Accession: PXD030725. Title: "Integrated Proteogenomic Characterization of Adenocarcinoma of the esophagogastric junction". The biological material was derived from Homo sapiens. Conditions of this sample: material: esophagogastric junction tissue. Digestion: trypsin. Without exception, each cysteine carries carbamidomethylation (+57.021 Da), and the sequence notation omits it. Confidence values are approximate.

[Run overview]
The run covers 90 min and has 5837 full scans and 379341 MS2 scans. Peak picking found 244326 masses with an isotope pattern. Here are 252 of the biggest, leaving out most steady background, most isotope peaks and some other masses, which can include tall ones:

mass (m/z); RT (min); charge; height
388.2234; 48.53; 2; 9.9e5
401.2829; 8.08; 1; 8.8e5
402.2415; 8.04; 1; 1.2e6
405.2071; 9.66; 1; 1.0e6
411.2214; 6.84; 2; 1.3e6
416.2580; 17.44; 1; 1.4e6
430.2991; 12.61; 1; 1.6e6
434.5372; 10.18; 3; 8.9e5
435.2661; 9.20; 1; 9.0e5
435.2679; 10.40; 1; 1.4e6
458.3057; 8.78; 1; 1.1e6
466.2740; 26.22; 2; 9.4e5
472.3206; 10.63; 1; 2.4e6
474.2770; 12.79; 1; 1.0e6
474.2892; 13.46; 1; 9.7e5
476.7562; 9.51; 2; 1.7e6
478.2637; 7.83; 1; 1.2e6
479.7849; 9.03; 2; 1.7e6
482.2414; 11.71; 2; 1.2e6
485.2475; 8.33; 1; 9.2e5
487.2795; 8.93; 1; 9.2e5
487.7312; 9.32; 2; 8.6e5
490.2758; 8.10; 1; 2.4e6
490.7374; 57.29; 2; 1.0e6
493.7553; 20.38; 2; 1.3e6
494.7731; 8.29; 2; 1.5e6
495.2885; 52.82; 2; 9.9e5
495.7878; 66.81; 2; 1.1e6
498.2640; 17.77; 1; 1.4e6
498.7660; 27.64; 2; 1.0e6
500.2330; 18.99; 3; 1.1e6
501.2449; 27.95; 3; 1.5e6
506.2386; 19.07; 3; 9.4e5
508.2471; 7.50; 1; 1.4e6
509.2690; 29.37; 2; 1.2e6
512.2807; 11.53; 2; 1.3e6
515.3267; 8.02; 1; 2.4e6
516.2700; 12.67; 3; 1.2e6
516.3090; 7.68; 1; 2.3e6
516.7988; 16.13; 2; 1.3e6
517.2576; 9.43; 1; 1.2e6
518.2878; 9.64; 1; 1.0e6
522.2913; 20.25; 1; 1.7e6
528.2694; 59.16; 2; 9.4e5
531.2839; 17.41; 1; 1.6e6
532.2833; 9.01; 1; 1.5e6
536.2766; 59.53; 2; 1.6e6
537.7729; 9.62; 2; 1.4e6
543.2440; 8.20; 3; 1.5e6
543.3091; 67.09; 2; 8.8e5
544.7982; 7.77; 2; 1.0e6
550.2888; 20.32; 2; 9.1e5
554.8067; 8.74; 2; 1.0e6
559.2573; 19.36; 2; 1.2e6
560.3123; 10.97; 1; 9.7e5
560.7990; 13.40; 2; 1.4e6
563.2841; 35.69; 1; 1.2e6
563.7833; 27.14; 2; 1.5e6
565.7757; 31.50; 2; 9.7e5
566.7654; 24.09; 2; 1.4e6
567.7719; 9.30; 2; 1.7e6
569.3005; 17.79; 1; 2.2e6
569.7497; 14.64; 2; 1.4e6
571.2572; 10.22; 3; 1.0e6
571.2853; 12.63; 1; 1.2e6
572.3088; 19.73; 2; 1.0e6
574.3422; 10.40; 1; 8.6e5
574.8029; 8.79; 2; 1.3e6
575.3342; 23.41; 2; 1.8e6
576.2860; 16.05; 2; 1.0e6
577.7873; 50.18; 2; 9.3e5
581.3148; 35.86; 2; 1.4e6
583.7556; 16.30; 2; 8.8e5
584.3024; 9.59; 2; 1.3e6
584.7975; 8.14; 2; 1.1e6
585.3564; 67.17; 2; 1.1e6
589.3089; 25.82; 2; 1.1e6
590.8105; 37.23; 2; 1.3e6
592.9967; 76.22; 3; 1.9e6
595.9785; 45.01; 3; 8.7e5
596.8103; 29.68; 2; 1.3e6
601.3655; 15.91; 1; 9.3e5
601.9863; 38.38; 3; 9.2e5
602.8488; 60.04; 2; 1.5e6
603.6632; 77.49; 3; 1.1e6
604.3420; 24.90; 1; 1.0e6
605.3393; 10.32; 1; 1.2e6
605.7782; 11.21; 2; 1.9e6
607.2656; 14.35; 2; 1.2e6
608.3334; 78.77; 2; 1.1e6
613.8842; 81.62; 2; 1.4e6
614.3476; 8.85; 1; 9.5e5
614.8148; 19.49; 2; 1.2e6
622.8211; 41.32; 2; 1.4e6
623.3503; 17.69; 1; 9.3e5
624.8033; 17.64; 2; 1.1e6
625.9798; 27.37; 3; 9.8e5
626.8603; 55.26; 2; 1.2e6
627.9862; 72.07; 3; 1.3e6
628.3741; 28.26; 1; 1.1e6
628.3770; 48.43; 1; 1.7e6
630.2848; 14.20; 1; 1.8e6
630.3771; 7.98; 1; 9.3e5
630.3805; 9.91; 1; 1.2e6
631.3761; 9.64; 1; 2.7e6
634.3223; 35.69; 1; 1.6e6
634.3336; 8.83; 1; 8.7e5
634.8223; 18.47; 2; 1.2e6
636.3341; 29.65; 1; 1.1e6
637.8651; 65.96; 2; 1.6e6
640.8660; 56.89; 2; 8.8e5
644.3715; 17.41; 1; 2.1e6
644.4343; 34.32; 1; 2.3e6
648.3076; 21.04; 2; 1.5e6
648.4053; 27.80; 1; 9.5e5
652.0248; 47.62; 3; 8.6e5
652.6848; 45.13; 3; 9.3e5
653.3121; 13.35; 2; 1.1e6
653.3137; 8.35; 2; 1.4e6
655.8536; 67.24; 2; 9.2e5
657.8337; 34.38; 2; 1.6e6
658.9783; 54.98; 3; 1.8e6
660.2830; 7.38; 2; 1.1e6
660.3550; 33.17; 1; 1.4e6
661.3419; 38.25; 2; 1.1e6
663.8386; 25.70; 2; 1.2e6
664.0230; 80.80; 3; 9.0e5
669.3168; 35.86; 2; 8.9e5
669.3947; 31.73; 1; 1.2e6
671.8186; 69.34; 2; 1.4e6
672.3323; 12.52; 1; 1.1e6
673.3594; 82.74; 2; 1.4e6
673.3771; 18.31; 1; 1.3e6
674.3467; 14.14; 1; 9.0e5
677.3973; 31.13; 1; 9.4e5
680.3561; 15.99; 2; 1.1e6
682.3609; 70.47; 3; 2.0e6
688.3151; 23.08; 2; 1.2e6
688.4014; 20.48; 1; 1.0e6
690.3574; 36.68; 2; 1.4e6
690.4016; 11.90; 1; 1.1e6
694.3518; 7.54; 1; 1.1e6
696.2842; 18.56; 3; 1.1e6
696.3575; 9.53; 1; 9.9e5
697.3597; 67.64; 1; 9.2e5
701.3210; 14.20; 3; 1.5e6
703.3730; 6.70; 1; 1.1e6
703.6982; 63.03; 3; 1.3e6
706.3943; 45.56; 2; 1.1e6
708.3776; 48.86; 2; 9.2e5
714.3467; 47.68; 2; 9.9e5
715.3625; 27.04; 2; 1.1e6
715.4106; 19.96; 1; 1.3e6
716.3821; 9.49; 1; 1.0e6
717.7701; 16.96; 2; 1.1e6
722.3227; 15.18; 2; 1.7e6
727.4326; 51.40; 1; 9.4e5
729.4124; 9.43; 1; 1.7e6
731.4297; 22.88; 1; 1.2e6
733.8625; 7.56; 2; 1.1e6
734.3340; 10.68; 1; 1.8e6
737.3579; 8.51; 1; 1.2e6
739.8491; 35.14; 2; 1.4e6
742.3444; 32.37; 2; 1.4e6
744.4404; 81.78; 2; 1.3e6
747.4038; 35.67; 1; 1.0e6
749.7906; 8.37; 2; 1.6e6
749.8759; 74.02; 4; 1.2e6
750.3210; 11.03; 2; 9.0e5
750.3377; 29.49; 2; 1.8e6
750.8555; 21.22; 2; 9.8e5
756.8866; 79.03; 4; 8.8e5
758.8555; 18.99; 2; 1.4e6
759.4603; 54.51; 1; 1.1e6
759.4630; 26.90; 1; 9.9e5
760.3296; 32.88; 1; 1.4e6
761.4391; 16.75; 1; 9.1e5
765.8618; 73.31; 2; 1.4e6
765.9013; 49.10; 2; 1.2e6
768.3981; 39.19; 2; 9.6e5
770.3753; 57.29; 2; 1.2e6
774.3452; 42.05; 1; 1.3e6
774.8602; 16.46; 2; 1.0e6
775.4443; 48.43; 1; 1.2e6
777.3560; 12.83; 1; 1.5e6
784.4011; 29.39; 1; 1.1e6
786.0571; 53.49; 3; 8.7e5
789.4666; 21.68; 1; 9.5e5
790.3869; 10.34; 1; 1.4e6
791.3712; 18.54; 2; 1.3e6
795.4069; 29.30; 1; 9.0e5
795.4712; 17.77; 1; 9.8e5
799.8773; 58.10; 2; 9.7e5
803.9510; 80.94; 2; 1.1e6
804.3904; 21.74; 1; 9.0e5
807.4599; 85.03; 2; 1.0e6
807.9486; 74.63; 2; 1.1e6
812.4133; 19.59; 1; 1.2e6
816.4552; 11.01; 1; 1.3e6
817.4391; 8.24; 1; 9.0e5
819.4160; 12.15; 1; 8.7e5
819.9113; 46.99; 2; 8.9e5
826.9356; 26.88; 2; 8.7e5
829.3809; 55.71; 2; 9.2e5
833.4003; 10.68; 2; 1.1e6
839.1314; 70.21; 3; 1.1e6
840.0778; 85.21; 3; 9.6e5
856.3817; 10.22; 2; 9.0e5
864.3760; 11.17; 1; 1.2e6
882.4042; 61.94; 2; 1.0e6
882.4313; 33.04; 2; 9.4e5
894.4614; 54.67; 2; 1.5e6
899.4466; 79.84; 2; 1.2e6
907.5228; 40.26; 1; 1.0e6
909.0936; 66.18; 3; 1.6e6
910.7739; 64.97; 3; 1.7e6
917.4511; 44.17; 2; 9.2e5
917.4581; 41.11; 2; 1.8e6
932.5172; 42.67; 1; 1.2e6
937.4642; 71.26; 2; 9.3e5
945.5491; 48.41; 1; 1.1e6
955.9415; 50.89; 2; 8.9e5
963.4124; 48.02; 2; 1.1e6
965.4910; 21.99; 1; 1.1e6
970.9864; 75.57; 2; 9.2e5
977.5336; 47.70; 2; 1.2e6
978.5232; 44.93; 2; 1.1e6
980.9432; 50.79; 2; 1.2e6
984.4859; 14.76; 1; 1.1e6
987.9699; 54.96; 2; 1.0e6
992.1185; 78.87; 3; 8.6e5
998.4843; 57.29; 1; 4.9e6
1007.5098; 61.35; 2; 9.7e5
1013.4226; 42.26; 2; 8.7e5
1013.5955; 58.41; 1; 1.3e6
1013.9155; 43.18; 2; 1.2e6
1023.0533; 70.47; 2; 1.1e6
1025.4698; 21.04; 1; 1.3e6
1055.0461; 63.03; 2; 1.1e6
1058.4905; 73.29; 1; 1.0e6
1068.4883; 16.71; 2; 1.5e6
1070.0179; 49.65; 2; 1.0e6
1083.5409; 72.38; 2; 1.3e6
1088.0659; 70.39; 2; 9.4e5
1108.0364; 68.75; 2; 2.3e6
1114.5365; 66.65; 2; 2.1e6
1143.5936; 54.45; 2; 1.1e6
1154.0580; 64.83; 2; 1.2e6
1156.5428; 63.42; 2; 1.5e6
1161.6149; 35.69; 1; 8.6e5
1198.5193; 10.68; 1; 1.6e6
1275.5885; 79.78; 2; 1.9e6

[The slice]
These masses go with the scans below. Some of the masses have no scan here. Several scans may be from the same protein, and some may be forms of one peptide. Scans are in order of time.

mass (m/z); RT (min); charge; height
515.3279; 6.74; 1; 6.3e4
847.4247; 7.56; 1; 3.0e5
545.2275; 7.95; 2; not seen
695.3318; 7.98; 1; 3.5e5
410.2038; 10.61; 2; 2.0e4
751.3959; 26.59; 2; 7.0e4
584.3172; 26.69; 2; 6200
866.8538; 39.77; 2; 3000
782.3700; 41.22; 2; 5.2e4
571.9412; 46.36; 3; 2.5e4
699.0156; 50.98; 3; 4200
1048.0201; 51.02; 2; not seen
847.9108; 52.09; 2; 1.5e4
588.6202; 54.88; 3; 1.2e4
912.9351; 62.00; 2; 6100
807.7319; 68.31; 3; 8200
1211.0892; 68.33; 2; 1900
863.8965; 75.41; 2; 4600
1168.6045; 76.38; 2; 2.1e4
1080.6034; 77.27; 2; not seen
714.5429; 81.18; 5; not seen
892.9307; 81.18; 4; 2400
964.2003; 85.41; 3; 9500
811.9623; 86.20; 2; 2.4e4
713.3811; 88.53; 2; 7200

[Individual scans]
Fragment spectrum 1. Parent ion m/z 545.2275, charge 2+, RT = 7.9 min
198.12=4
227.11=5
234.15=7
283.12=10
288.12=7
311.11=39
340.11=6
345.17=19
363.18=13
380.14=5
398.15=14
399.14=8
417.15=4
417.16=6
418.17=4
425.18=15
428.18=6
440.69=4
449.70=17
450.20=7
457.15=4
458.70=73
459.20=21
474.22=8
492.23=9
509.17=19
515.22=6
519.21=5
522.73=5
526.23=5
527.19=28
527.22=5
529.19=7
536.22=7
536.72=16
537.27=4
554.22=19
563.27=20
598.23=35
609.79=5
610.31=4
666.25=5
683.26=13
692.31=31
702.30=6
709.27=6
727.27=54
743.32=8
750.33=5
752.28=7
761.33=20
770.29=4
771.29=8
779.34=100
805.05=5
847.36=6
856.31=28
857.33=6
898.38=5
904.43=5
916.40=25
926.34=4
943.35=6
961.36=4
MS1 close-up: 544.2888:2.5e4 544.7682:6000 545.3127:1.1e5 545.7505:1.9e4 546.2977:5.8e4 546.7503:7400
Fragment ions: y2 234.15; y3 363.18; y4 492.23; y5 563.27; y6 692.31; y7 779.34; y8 916.40; y8 2+ 458.70; b2 311.11; b3 398.15; b4 527.19; b5 598.23; b6 727.27; b7 856.31; b8 943.35; y3-H2O 345.17; y4-H2O 474.22; y7-H2O 761.33; y8-H2O 898.38; y8-H2O 2+ 449.70; y8-NH3 2+ 450.20; b3-H2O 380.14; b4-H2O 509.17; b6-H2O 709.27; a2 283.12; parent-H2O 2+ 536.22; parent-NH3 2+ 536.72; SEA internal 288.12; SEAE internal 417.16
Candidate peptides:
1. [+42.0106]-MHSEAEESK 0.99
Protein: Tumor necrosis factor alpha-induced protein 8 (TNFAIP8, O95379)

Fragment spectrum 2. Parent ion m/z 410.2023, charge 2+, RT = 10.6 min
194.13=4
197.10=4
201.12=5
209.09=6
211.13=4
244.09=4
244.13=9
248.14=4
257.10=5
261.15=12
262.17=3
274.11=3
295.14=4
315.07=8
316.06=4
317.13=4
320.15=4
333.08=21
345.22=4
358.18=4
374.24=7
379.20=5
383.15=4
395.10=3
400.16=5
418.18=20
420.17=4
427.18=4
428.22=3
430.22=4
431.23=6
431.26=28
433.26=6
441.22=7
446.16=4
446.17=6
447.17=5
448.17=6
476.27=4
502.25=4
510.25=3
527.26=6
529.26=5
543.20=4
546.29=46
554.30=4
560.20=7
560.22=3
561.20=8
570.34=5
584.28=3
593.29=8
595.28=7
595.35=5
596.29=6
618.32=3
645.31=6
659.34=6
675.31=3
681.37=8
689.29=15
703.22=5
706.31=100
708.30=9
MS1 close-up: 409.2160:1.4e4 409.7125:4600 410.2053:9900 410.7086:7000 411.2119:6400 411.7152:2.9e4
Fragment ions: y2 261.15; y3 374.24; y4 431.26; y5 546.29; y6 706.31; b4 446.17; y2-NH3 244.13; y5-NH3 529.26; y6-NH3 689.29; a4 418.18; CDG internal 333.08
Candidate peptides:
1. LCDGINK 0.99
Protein: Tumor necrosis factor alpha-induced protein 8 (TNFAIP8, O95379)

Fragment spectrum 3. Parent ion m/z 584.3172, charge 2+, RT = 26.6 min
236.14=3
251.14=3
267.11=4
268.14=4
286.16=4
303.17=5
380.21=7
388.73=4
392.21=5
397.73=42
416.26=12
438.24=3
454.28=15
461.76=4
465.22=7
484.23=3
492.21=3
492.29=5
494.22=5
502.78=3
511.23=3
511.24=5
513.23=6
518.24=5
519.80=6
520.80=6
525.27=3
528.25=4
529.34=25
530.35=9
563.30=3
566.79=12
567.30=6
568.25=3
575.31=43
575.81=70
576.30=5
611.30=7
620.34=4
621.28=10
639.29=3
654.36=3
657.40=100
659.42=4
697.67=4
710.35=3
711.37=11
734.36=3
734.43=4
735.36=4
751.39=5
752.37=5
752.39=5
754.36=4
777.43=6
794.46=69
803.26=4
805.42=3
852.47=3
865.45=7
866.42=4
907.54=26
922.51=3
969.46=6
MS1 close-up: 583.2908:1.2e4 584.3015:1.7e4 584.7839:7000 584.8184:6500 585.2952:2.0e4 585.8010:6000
Fragment ions: y3 416.26; y4 529.34; y5 657.40; y6 794.46; y6 2+ 397.73; y7 907.54; y7 2+ 454.28; y8 2+ 519.80; b4 511.24; b5 639.29; b6 752.37; b7 865.45; y2-NH3 286.16; y6-NH3 777.43; b5-H2O 621.28; b6-H2O 734.36; b6-NH3 735.36; a5 611.30; parent-H2O 2+ 575.31; parent-NH3 2+ 575.81; LHQI internal 492.29
Candidate peptides:
1. EMLHQIIQR 0.99
Protein: Tumor necrosis factor alpha-induced protein 8 (TNFAIP8, O95379)

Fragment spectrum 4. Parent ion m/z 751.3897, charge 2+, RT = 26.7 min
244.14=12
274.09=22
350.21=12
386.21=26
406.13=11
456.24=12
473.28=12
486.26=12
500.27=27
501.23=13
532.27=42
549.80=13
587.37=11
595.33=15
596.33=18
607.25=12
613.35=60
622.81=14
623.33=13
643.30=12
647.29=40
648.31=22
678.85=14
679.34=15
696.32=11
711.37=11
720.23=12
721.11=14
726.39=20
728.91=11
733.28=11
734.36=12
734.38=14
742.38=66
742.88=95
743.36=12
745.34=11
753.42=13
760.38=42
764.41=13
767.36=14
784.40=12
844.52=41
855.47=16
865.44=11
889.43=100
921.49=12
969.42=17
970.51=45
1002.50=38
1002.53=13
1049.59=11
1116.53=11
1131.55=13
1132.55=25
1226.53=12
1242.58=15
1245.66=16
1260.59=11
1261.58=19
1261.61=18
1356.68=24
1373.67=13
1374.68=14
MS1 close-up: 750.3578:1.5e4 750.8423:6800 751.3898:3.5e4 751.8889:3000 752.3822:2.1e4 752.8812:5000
Fragment ions: y4 532.27; y5 647.29; y6 760.38; y7 889.43; y8 1002.50; y9 1131.55; y10 1260.59; y11 1373.67; b4 500.27; b5 613.35; b7 855.47; b8 970.51; y3-NH3 386.21; y6-NH3 743.36; y10-H2O 1242.58; y11-NH3 1356.68; b5-NH3 596.33; parent-H2O 2+ 742.38; parent-NH3 2+ 742.88; y11 isotope 1374.68
Candidate peptides:
1. KLEELELDEQQK 0.99
Protein: Dual specificity mitogen-activated protein kinase kinase 2 (MAP2K2, P36507)

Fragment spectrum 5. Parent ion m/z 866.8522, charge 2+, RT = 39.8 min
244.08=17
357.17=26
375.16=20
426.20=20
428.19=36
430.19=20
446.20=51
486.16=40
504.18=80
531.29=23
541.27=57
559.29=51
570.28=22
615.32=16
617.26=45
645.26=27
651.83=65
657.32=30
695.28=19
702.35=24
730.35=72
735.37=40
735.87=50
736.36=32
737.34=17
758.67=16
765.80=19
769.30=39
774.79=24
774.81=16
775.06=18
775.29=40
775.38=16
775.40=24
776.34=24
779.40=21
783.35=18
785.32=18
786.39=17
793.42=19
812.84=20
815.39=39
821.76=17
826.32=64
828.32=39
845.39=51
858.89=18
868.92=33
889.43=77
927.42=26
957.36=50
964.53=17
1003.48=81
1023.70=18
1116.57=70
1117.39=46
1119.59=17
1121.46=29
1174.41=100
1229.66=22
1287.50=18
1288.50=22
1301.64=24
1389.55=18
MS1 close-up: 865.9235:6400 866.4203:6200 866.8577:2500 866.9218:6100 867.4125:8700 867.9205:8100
Fragment ions: y6 769.30; y7 826.32; y8 957.36; y9 1117.39; y10 1174.41; y11 1287.50; y13 2+ 774.79; b4 446.20; b5 559.29; b7 776.34; y13 2+ isotope 775.29; y11 isotope 1288.50
Candidate peptides:
1. ALCTLGCMGSSEMCR 0.99
Protein: AP-1 complex subunit gamma-1 (AP1G1, O43747)

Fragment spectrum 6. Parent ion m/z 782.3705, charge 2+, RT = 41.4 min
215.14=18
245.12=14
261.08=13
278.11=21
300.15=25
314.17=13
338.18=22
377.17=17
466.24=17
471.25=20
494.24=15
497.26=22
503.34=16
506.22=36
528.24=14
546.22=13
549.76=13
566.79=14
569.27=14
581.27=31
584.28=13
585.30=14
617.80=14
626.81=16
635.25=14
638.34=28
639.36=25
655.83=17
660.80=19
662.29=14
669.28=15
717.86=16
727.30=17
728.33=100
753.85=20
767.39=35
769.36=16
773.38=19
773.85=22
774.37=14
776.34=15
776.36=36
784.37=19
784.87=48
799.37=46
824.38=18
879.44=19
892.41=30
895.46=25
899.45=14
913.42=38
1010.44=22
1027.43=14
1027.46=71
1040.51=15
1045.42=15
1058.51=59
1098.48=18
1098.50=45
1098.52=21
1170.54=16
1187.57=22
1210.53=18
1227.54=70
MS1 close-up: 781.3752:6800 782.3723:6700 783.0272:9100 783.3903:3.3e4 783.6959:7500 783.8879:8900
Fragment ions: y5 638.34; y6 767.39; y7 895.46; y8 1058.51; y9 1187.57; b2 278.11; b3 377.17; b4 506.22; b5 669.28; y8-H2O 1040.51; y9-NH3 1170.54; parent-NH3 2+ 773.85
Candidate peptides:
1. YNVEYQEYLQSK 0.99
Protein: AMSH-like protease (STAMBPL1, Q96FJ0)

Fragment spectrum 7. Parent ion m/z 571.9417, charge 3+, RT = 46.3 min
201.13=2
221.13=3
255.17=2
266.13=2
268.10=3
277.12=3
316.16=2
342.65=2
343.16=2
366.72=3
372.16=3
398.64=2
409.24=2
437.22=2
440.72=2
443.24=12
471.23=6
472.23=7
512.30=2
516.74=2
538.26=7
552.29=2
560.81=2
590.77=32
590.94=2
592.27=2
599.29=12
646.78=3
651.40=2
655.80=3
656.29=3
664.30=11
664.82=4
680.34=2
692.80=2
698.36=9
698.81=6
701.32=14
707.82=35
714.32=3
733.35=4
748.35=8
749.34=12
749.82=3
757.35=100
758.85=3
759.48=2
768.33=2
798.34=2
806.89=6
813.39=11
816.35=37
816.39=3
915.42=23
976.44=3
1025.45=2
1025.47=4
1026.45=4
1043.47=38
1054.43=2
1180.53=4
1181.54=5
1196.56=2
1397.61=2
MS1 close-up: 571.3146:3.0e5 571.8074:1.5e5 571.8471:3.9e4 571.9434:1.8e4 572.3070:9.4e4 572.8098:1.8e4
Fragment ions: y3 437.22; y4 538.26; y5 701.32; y6 816.35; y7 915.42; y8 1043.47; y9 1180.53; y9 2+ 590.77; y10 2+ 664.30; y11 2+ 707.82; y12 2+ 757.35; y13 2+ 806.89; b2 201.13; y5-NH3 2+ 342.65; y6-H2O 798.34; y8-H2O 1025.47; y8-NH3 1026.45; y10-NH3 2+ 655.80; y11-NH3 1397.61; y11-H2O 2+ 698.81; y12-H2O 2+ 748.35; HQ internal 266.13; QVD internal 343.16; SFH internal 372.16; VSFH internal 471.23; y9 isotope 1181.54
Candidate peptides:
1. TVVSFHQVDYTFDR 0.99
Protein: Tumor necrosis factor alpha-induced protein 8 (TNFAIP8, O95379)

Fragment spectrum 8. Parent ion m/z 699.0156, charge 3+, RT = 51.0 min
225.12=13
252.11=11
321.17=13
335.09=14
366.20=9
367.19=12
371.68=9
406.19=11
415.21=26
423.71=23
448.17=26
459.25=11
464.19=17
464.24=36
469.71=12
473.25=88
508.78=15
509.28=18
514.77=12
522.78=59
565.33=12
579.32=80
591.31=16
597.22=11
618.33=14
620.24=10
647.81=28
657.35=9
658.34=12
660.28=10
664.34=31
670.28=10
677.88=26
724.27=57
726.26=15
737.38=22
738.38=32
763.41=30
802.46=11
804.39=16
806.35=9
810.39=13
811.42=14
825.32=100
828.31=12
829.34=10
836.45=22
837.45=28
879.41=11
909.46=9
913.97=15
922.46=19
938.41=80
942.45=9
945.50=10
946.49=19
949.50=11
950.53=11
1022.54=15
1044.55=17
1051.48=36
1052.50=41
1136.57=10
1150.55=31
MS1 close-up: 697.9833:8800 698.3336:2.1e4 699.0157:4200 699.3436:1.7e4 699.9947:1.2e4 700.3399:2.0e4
Fragment ions: y3 464.19; y5 724.27; y6 825.32; y7 938.41; y7 2+ 469.71; y8 1051.48; y9 1150.55; y16 2+ 922.46; b2 252.11; b6 658.34; b8 2+ 423.71; b9 2+ 473.25; b10 1044.55; b10 2+ 522.78; b11 2+ 579.32; y16-NH3 2+ 913.97; b7-NH3 2+ 371.68; b9-H2O 2+ 464.24; b13-NH3 2+ 677.88; y8 isotope 1052.50
Candidate peptides:
1. NHGVLHTSVVLLTEMCER 0.99
Protein: AP-1 complex subunit gamma-1 (AP1G1, O43747)

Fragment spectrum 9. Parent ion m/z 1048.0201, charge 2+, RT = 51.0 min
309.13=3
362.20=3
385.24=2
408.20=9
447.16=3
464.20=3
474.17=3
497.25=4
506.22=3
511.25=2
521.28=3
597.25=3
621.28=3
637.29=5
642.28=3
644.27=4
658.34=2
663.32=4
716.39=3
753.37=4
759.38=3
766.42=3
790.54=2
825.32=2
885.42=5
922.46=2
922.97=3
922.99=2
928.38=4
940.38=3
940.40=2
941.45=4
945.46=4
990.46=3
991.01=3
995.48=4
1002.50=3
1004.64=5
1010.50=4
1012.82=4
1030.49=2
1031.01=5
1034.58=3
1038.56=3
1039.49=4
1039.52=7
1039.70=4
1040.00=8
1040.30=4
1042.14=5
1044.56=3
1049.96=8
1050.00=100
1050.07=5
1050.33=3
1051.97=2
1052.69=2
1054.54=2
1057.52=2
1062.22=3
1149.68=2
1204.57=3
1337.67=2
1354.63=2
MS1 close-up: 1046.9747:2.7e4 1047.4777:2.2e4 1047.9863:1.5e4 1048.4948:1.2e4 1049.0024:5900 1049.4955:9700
Same neutral mass as scan 8, at another charge and at about the same time. Recurring here: that scan's b6, b10, y3, y6 and y16 2+.
Fragment ions: y3 464.20; y6 825.32; y16 2+ 922.46; y17 2+ 991.01; b3 309.13; b4 408.20; b5 521.28; b6 658.34; b7 759.38; b10 1044.56; y3-NH3 447.16; parent-NH3 2+ 1039.52
Candidate peptides:
1. NHGVLHTSVVLLTEMCER 0.90
Protein: AP-1 complex subunit gamma-1 (AP1G1, O43747)

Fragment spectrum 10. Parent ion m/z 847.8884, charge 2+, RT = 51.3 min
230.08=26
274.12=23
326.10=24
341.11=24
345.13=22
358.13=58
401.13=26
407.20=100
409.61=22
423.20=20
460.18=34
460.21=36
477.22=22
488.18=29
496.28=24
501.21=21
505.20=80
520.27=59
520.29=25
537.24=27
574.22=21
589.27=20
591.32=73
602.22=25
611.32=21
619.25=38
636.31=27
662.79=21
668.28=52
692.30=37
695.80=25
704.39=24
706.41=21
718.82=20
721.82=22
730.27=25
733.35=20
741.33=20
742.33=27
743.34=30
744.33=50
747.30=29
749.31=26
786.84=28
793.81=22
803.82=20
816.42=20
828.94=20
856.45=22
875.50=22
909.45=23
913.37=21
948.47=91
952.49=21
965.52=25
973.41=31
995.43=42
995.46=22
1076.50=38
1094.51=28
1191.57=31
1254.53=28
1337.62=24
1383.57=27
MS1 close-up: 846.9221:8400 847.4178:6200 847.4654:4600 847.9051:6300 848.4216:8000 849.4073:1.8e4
Fragment ions: y3 407.20; y4 520.29; y5 591.32; y6 704.39; y8 948.47; y11 1337.62; y12 2+ 733.35; b2 230.08; b3 358.13; b4 505.20; b5 619.25; b6 747.30; y7-NH3 816.42; b3-NH3 341.11; b4-NH3 488.18; b5-NH3 602.22; b6-NH3 730.27
Candidate peptides:
1. NN[+0.9840]QFNQDELALMEK 0.60
2. N[+0.9840]NQFNQDELALMEK 0.35
Too few site-determining ions to place the modification firmly.
Protein: Tumor necrosis factor alpha-induced protein 8 (TNFAIP8, O95379)

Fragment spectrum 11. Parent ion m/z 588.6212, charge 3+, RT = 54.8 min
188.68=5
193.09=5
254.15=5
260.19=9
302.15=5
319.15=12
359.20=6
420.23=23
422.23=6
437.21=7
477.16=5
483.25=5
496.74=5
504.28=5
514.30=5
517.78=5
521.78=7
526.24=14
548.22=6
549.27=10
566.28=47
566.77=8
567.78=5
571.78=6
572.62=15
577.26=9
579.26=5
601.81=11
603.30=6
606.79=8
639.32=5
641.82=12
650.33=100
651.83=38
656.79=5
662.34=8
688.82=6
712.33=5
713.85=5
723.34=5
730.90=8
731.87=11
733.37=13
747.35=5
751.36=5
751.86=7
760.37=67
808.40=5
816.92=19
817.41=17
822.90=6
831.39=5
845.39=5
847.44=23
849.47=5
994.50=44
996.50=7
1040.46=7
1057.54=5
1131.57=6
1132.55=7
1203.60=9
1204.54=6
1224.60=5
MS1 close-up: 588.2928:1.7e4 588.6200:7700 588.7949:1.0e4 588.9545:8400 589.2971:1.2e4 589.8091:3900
Fragment ions: y3 420.23; y4 549.27; y5 662.34; y7 847.44; y8 994.50; y9 1131.57; y9 2+ 566.28; y10 2+ 601.81; y11 2+ 650.33; y12 2+ 731.87; y13 2+ 760.37; y14 2+ 816.92; b3 302.15; y11-NH3 2+ 641.82; y12-NH3 2+ 723.34; y13-H2O 2+ 751.36; y13-NH3 2+ 751.86; y14-NH3 2+ 808.40
Candidate peptides:
1. MLGYPAHFGQLECLK 0.99
Protein: AP-1 complex subunit gamma-1 (AP1G1, O43747)

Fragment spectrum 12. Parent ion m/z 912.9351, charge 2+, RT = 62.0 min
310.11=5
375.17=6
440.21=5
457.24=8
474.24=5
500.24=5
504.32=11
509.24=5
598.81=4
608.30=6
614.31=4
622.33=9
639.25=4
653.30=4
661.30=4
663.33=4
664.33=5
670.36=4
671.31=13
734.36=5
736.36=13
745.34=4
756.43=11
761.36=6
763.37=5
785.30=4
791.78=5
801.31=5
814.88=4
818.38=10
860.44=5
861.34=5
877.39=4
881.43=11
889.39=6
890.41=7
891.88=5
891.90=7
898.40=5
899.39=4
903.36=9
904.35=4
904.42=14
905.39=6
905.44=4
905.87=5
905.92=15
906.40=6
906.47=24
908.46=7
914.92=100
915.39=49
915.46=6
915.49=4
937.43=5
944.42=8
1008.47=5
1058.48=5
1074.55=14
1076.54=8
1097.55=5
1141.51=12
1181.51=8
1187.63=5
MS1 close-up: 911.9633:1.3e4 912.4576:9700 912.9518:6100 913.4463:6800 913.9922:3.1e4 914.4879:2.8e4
Fragment ions: y5 663.33; y6 734.36; y7 881.43; b8 944.42; parent-NH3 2+ 904.42
Candidate peptides:
1. RSEVEEVDFAGWLCK 0.50
2. anything else 0.50
Protein: Dual specificity mitogen-activated protein kinase kinase 2 (MAP2K2, P36507), if the peptide is right

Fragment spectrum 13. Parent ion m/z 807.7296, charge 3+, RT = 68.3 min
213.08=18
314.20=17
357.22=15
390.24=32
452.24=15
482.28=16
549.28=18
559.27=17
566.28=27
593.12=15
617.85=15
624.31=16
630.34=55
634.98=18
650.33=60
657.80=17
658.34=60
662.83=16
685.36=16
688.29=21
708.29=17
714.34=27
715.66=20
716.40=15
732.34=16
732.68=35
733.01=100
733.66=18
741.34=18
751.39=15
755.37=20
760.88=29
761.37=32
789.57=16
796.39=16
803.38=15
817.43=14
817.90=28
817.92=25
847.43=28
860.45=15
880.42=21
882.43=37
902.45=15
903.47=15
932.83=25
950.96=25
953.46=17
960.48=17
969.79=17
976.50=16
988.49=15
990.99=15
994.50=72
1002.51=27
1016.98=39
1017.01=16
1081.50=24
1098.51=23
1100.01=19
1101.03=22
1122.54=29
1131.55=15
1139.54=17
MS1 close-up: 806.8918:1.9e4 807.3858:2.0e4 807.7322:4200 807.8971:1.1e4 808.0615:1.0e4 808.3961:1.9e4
Compared with scan 11, the neutral mass is about 657.33 Da heavier. Recurring here: that scan's y4, y7, y8, y9, y9 2+ and y11 2+.
Fragment ions: y4 549.28; y7 847.43; y8 994.50; y9 1131.55; y9 2+ 566.28; y11 2+ 650.33; y15 2+ 882.43; y16 2+ 950.96; y18 3+ 732.34; b3 390.24; b5 658.34; b7 902.45; b9 1122.54; b12 2+ 714.34; b15 2+ 880.42; b18 2+ 1081.50; y8-H2O 976.50; y18 3+ isotope 732.68
Candidate peptides:
1. LLYMHMLGYPAHFGQLECLK 0.99
Protein: AP-1 complex subunit gamma-1 (AP1G1, O43747)

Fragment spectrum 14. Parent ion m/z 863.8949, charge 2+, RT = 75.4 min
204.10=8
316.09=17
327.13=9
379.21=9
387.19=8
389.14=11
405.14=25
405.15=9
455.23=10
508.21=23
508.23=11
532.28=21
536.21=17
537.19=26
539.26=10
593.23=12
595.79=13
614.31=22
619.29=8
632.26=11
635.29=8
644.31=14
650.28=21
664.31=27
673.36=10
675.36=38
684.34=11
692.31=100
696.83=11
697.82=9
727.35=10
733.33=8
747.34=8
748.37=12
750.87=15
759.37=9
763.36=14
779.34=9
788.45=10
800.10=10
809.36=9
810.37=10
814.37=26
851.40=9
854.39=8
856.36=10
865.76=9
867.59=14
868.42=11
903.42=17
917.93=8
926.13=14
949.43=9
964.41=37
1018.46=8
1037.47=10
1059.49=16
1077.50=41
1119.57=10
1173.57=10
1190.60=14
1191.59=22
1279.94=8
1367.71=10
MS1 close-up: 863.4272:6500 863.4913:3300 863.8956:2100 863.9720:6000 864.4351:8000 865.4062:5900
Fragment ions: y2 204.10; y5 537.19; y6 650.28; y7 763.36; b3 389.14; b4 536.21; b5 593.23; b6 692.31; b7 779.34; b9 964.41; b10 1077.50; b11 1190.60; y4-NH3 405.14; y6-H2O 632.26; y10-NH3 1018.46; b10-H2O 1059.49; b11-NH3 1173.57; a6 664.31
Candidate peptides:
1. LCDFGVSGQLIDSMAN 0.99
Protein: Dual specificity mitogen-activated protein kinase kinase 2 (MAP2K2, P36507) (or a close relative)

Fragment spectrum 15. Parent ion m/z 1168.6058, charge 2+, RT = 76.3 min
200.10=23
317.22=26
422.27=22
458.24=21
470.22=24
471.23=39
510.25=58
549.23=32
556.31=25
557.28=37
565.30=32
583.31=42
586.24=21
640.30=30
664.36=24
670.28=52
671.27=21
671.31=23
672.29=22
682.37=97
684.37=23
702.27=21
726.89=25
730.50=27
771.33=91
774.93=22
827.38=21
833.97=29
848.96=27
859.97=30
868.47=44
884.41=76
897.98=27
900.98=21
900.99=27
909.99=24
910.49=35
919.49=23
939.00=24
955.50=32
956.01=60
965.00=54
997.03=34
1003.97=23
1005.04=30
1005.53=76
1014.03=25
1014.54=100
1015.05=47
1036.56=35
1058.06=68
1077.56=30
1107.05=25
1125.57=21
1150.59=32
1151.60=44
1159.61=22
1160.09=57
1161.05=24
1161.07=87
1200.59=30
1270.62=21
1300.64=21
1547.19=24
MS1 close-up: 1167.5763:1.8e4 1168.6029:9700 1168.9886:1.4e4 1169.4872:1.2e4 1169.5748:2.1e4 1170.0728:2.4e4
Fragment ions: y5 510.25; y6 670.28; y7 771.33; y8 884.41; b5 470.22; b6 583.31; b7 682.37; b14 2+ 726.89; b16 2+ 833.97; b19 2+ 1014.03; b6-H2O 565.30; b7-H2O 664.36; b15-NH3 2+ 774.93; b18-H2O 2+ 955.50; b18-NH3 2+ 956.01; b19-H2O 2+ 1005.04; b19-NH3 2+ 1005.53; b21-NH3 2+ 1077.56; parent-H2O 2+ 1159.61; parent-NH3 2+ 1160.09
Candidate peptides:
1. ESGPVLVKPTETLTLTCTVSGF 0.90
Protein: Immunoglobulin heavy variable 2-26 (IGHV2-26, A0A0B4J1V2)

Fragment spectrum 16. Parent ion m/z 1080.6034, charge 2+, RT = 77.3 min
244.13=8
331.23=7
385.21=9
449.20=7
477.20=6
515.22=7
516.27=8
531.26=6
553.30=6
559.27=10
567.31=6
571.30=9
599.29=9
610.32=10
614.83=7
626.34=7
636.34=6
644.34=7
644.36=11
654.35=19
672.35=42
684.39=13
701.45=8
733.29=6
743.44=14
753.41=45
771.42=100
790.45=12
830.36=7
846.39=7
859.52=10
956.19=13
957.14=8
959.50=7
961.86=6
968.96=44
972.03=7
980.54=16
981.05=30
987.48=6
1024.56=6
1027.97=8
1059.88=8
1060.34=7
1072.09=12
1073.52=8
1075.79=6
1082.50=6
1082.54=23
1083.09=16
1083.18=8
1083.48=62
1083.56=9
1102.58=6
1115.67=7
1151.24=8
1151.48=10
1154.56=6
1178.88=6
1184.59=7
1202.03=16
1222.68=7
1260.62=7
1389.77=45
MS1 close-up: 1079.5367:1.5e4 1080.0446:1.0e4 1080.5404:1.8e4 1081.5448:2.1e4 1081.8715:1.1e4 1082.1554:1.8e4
Fragment ions: y6 701.45; y8 859.52; y13 1389.77; y19 2+ 980.54; b4 385.21; b6 559.27; b7 672.35; b8 771.42; y19-NH3 2+ 972.03; b7-H2O 654.35; b8-H2O 753.41; a7 644.36; parent-NH3 2+ 1072.09; PAFNT internal 531.26; PSSSIV internal 571.30; y19 2+ isotope 981.05
Candidate peptides:
1. LSPSSSIVPAFNTGTITQVIK 0.80
2. anything else 0.20
Protein: AP-1 complex subunit gamma-1 (AP1G1, O43747), if the peptide is right

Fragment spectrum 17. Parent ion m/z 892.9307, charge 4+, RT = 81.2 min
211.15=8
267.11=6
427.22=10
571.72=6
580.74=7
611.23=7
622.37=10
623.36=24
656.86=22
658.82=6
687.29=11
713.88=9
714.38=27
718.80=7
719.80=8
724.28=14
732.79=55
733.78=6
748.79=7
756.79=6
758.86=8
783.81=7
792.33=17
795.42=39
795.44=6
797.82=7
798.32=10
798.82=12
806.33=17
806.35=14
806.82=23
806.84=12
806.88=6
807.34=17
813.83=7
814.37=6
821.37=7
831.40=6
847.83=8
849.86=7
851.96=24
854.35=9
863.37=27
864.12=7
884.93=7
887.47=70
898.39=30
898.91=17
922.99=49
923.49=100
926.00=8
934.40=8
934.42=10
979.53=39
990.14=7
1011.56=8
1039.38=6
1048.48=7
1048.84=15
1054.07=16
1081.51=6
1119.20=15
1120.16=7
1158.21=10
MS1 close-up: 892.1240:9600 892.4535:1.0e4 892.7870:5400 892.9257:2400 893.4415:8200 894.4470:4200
Fragment ions: y5 622.37; y8 1011.56; y11 2+ 656.86; y12 2+ 713.88; y13 2+ 795.42; y14 2+ 851.96; y15 2+ 887.47; y16 2+ 922.99; y17 2+ 979.53; y28 3+ 1119.20; b4 427.22; b12 2+ 732.79; b13 2+ 806.33; b15 2+ 898.39; b12-NH3 2+ 724.28; b13-NH3 2+ 797.82; b14-NH3 2+ 854.35; b13-NH3 2+ isotope 798.32; b13-NH3 2+ 2nd isotope 798.82; b13 2+ isotope 806.82; y16 2+ isotope 923.49
Candidate peptides:
1. VNNVFDHFSDCEFLAALYNPFGNFKPHLQK 0.90
Protein: Tumor necrosis factor alpha-induced protein 8 (TNFAIP8, O95379)

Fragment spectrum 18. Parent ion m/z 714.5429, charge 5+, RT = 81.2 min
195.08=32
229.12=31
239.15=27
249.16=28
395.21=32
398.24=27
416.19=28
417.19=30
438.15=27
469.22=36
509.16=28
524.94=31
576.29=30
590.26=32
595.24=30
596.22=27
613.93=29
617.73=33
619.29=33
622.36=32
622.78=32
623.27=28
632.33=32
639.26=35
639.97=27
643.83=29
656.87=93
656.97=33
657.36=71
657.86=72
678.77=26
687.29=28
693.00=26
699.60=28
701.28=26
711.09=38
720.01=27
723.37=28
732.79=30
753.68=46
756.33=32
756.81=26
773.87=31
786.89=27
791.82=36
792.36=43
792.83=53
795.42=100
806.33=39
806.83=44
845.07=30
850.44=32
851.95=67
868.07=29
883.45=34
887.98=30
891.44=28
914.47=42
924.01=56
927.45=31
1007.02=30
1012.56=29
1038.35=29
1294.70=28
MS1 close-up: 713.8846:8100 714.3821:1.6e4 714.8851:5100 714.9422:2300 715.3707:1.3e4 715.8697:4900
The same neutral mass as scan 17, in a different charge state and at about the same time. Shared peaks include that scan's b12 2+, b13 2+, y5, y11 2+, y13 2+ and y14 2+.
Fragment ions: y5 622.36; y11 2+ 656.87; y13 2+ 795.42; y14 2+ 851.95; b12 2+ 732.79; b13 2+ 806.33; y13-NH3 2+ 786.89; y16-NH3 2+ 914.47
Candidate peptides:
1. VNNVFDHFSDCEFLAALYNPFGNFKPHLQK 0.60
2. anything else 0.40
Protein: Tumor necrosis factor alpha-induced protein 8 (TNFAIP8, O95379), if the peptide is right

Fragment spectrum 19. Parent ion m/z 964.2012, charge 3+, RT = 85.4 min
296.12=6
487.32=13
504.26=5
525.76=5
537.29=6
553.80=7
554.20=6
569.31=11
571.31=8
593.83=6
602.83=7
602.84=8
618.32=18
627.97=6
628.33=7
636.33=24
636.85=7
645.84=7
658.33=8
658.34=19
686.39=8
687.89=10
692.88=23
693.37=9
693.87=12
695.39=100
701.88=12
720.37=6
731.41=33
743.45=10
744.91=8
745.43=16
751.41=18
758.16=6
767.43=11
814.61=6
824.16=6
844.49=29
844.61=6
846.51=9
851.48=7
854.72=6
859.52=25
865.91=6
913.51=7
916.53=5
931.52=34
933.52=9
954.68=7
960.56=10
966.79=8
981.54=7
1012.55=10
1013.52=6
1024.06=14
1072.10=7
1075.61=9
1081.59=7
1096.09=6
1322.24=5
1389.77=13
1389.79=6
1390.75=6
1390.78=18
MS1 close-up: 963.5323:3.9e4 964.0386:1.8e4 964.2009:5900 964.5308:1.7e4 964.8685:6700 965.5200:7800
Fragment ions: y4 487.32; y8 859.52; y9 960.56; y13 1389.77; y13 2+ 695.39; y14 2+ 744.91; y20 2+ 1024.06; b5 618.32; b6 731.41; b7 844.49; b8 931.52; y11-NH3 2+ 602.83; y13-H2O 2+ 686.39; b8-H2O 913.51; PSSSIV internal 571.31; y13 isotope 1390.78
Candidate peptides:
1. TFQLQLLSPSSSIVPAFNTGTITQVIK 0.90
Protein: AP-1 complex subunit gamma-1 (AP1G1, O43747)

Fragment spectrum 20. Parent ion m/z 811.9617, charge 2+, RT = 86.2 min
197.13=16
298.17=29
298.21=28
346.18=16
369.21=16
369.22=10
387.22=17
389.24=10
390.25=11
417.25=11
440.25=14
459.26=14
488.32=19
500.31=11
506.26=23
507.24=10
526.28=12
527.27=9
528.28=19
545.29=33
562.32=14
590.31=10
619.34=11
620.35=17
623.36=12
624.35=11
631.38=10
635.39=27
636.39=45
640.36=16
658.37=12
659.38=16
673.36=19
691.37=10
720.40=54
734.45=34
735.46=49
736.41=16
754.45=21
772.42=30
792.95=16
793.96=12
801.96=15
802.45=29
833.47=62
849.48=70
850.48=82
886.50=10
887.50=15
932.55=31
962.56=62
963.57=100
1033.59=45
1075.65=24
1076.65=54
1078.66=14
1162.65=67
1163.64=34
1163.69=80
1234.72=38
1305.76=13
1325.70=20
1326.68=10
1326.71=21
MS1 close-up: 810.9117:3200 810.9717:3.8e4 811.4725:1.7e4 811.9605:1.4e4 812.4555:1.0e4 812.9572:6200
Fragment ions: y4 506.26; y5 619.34; y6 720.40; y7 833.47; y8 932.55; y9 1033.59; y10 1162.65; y11 1325.70; b3 298.21; b5 590.31; b6 691.37; b6-H2O 673.36; b7-H2O 772.42; a5 562.32; TIM internal 346.18; LTIM internal 459.26; LYET internal 507.24; y11 isotope 1326.71
Candidate peptides:
1. AILYETVLTIMDIK 0.99
Protein: AP-1 complex subunit gamma-1 (AP1G1, O43747)

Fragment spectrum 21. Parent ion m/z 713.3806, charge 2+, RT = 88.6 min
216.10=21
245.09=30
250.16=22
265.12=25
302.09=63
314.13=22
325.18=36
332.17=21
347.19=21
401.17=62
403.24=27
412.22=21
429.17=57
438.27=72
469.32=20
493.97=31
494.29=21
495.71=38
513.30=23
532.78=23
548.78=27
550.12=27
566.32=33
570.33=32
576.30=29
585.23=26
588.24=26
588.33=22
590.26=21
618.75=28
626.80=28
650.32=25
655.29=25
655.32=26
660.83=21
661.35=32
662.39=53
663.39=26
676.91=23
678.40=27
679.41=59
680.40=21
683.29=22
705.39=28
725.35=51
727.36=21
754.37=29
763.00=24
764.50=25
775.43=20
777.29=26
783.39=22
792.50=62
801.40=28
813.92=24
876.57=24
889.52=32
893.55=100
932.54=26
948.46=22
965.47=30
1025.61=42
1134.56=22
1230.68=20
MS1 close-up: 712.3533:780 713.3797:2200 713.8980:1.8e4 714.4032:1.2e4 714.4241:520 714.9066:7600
Fragment ions: y3 347.19; y5 588.33; y9 1025.61; b3 302.09; b4 401.17; b7 725.35; y5-H2O 570.33; b9-H2O 948.46
Candidate peptides:
1. DDAVPNLIQLITN 0.65
2. anything else 0.35
Protein: AP-1 complex subunit gamma-1 (AP1G1, O43747), if the peptide is right

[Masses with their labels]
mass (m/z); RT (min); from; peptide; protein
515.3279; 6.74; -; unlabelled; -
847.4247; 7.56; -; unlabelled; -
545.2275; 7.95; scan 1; [+42.0106]-MHSEAEESK; TNFAIP8
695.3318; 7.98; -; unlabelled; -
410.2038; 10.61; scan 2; LCDGINK; TNFAIP8
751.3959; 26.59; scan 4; KLEELELDEQQK; MAP2K2
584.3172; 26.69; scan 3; EMLHQIIQR; TNFAIP8
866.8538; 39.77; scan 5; ALCTLGCMGSSEMCR; AP1G1
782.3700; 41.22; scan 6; YNVEYQEYLQSK; STAMBPL1
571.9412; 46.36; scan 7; TVVSFHQVDYTFDR; TNFAIP8
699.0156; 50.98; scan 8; NHGVLHTSVVLLTEMCER; AP1G1
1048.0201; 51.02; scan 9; NHGVLHTSVVLLTEMCER; AP1G1
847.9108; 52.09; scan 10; NN[+0.9840]QFNQDELALMEK (site uncertain); TNFAIP8
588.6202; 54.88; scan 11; MLGYPAHFGQLECLK; AP1G1
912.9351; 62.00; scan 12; RSEVEEVDFAGWLCK (uncertain); MAP2K2, if the peptide is right
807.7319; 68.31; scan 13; LLYMHMLGYPAHFGQLECLK; AP1G1
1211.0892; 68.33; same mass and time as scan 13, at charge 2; LLYMHMLGYPAHFGQLECLK; AP1G1
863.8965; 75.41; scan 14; LCDFGVSGQLIDSMAN; MAP2K2 (or a close relative)
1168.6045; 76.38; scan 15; ESGPVLVKPTETLTLTCTVSGF; IGHV2-26
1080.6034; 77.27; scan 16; LSPSSSIVPAFNTGTITQVIK (uncertain); AP1G1, if the peptide is right
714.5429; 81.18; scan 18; VNNVFDHFSDCEFLAALYNPFGNFKPHLQK (uncertain); TNFAIP8, if the peptide is right
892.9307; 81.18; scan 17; VNNVFDHFSDCEFLAALYNPFGNFKPHLQK; TNFAIP8
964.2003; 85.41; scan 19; TFQLQLLSPSSSIVPAFNTGTITQVIK; AP1G1
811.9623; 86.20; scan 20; AILYETVLTIMDIK; AP1G1
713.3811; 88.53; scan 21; DDAVPNLIQLITN (uncertain); AP1G1, if the peptide is right

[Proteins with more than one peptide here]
- Scans 1, 2, 3, 7, 10 and 17: 6 peptides of Tumor necrosis factor alpha-induced protein 8 (TNFAIP8, O95379). These scans cover residues 1-9, 88-101, 112-125, 137-145 and 155-191 of its 198 residues. Scan 18 may belong here too.
- Scans 4 and 14: 2 peptides of Dual specificity mitogen-activated protein kinase kinase 2 (MAP2K2, P36507). These scans cover residues 40-51 and 210-225 of its 400 residues. 1 of the peptides could also come from a close relative. Scan 12 may belong here too.
- Scans 5, 8, 9, 11, 13, 19 and 20: 6 peptides of AP-1 complex subunit gamma-1 (AP1G1, O43747). These scans cover residues 53-72, 122-136, 187-204, 287-300 and 757-783 of its 822 residues. Scans 16 and 21 may belong here too.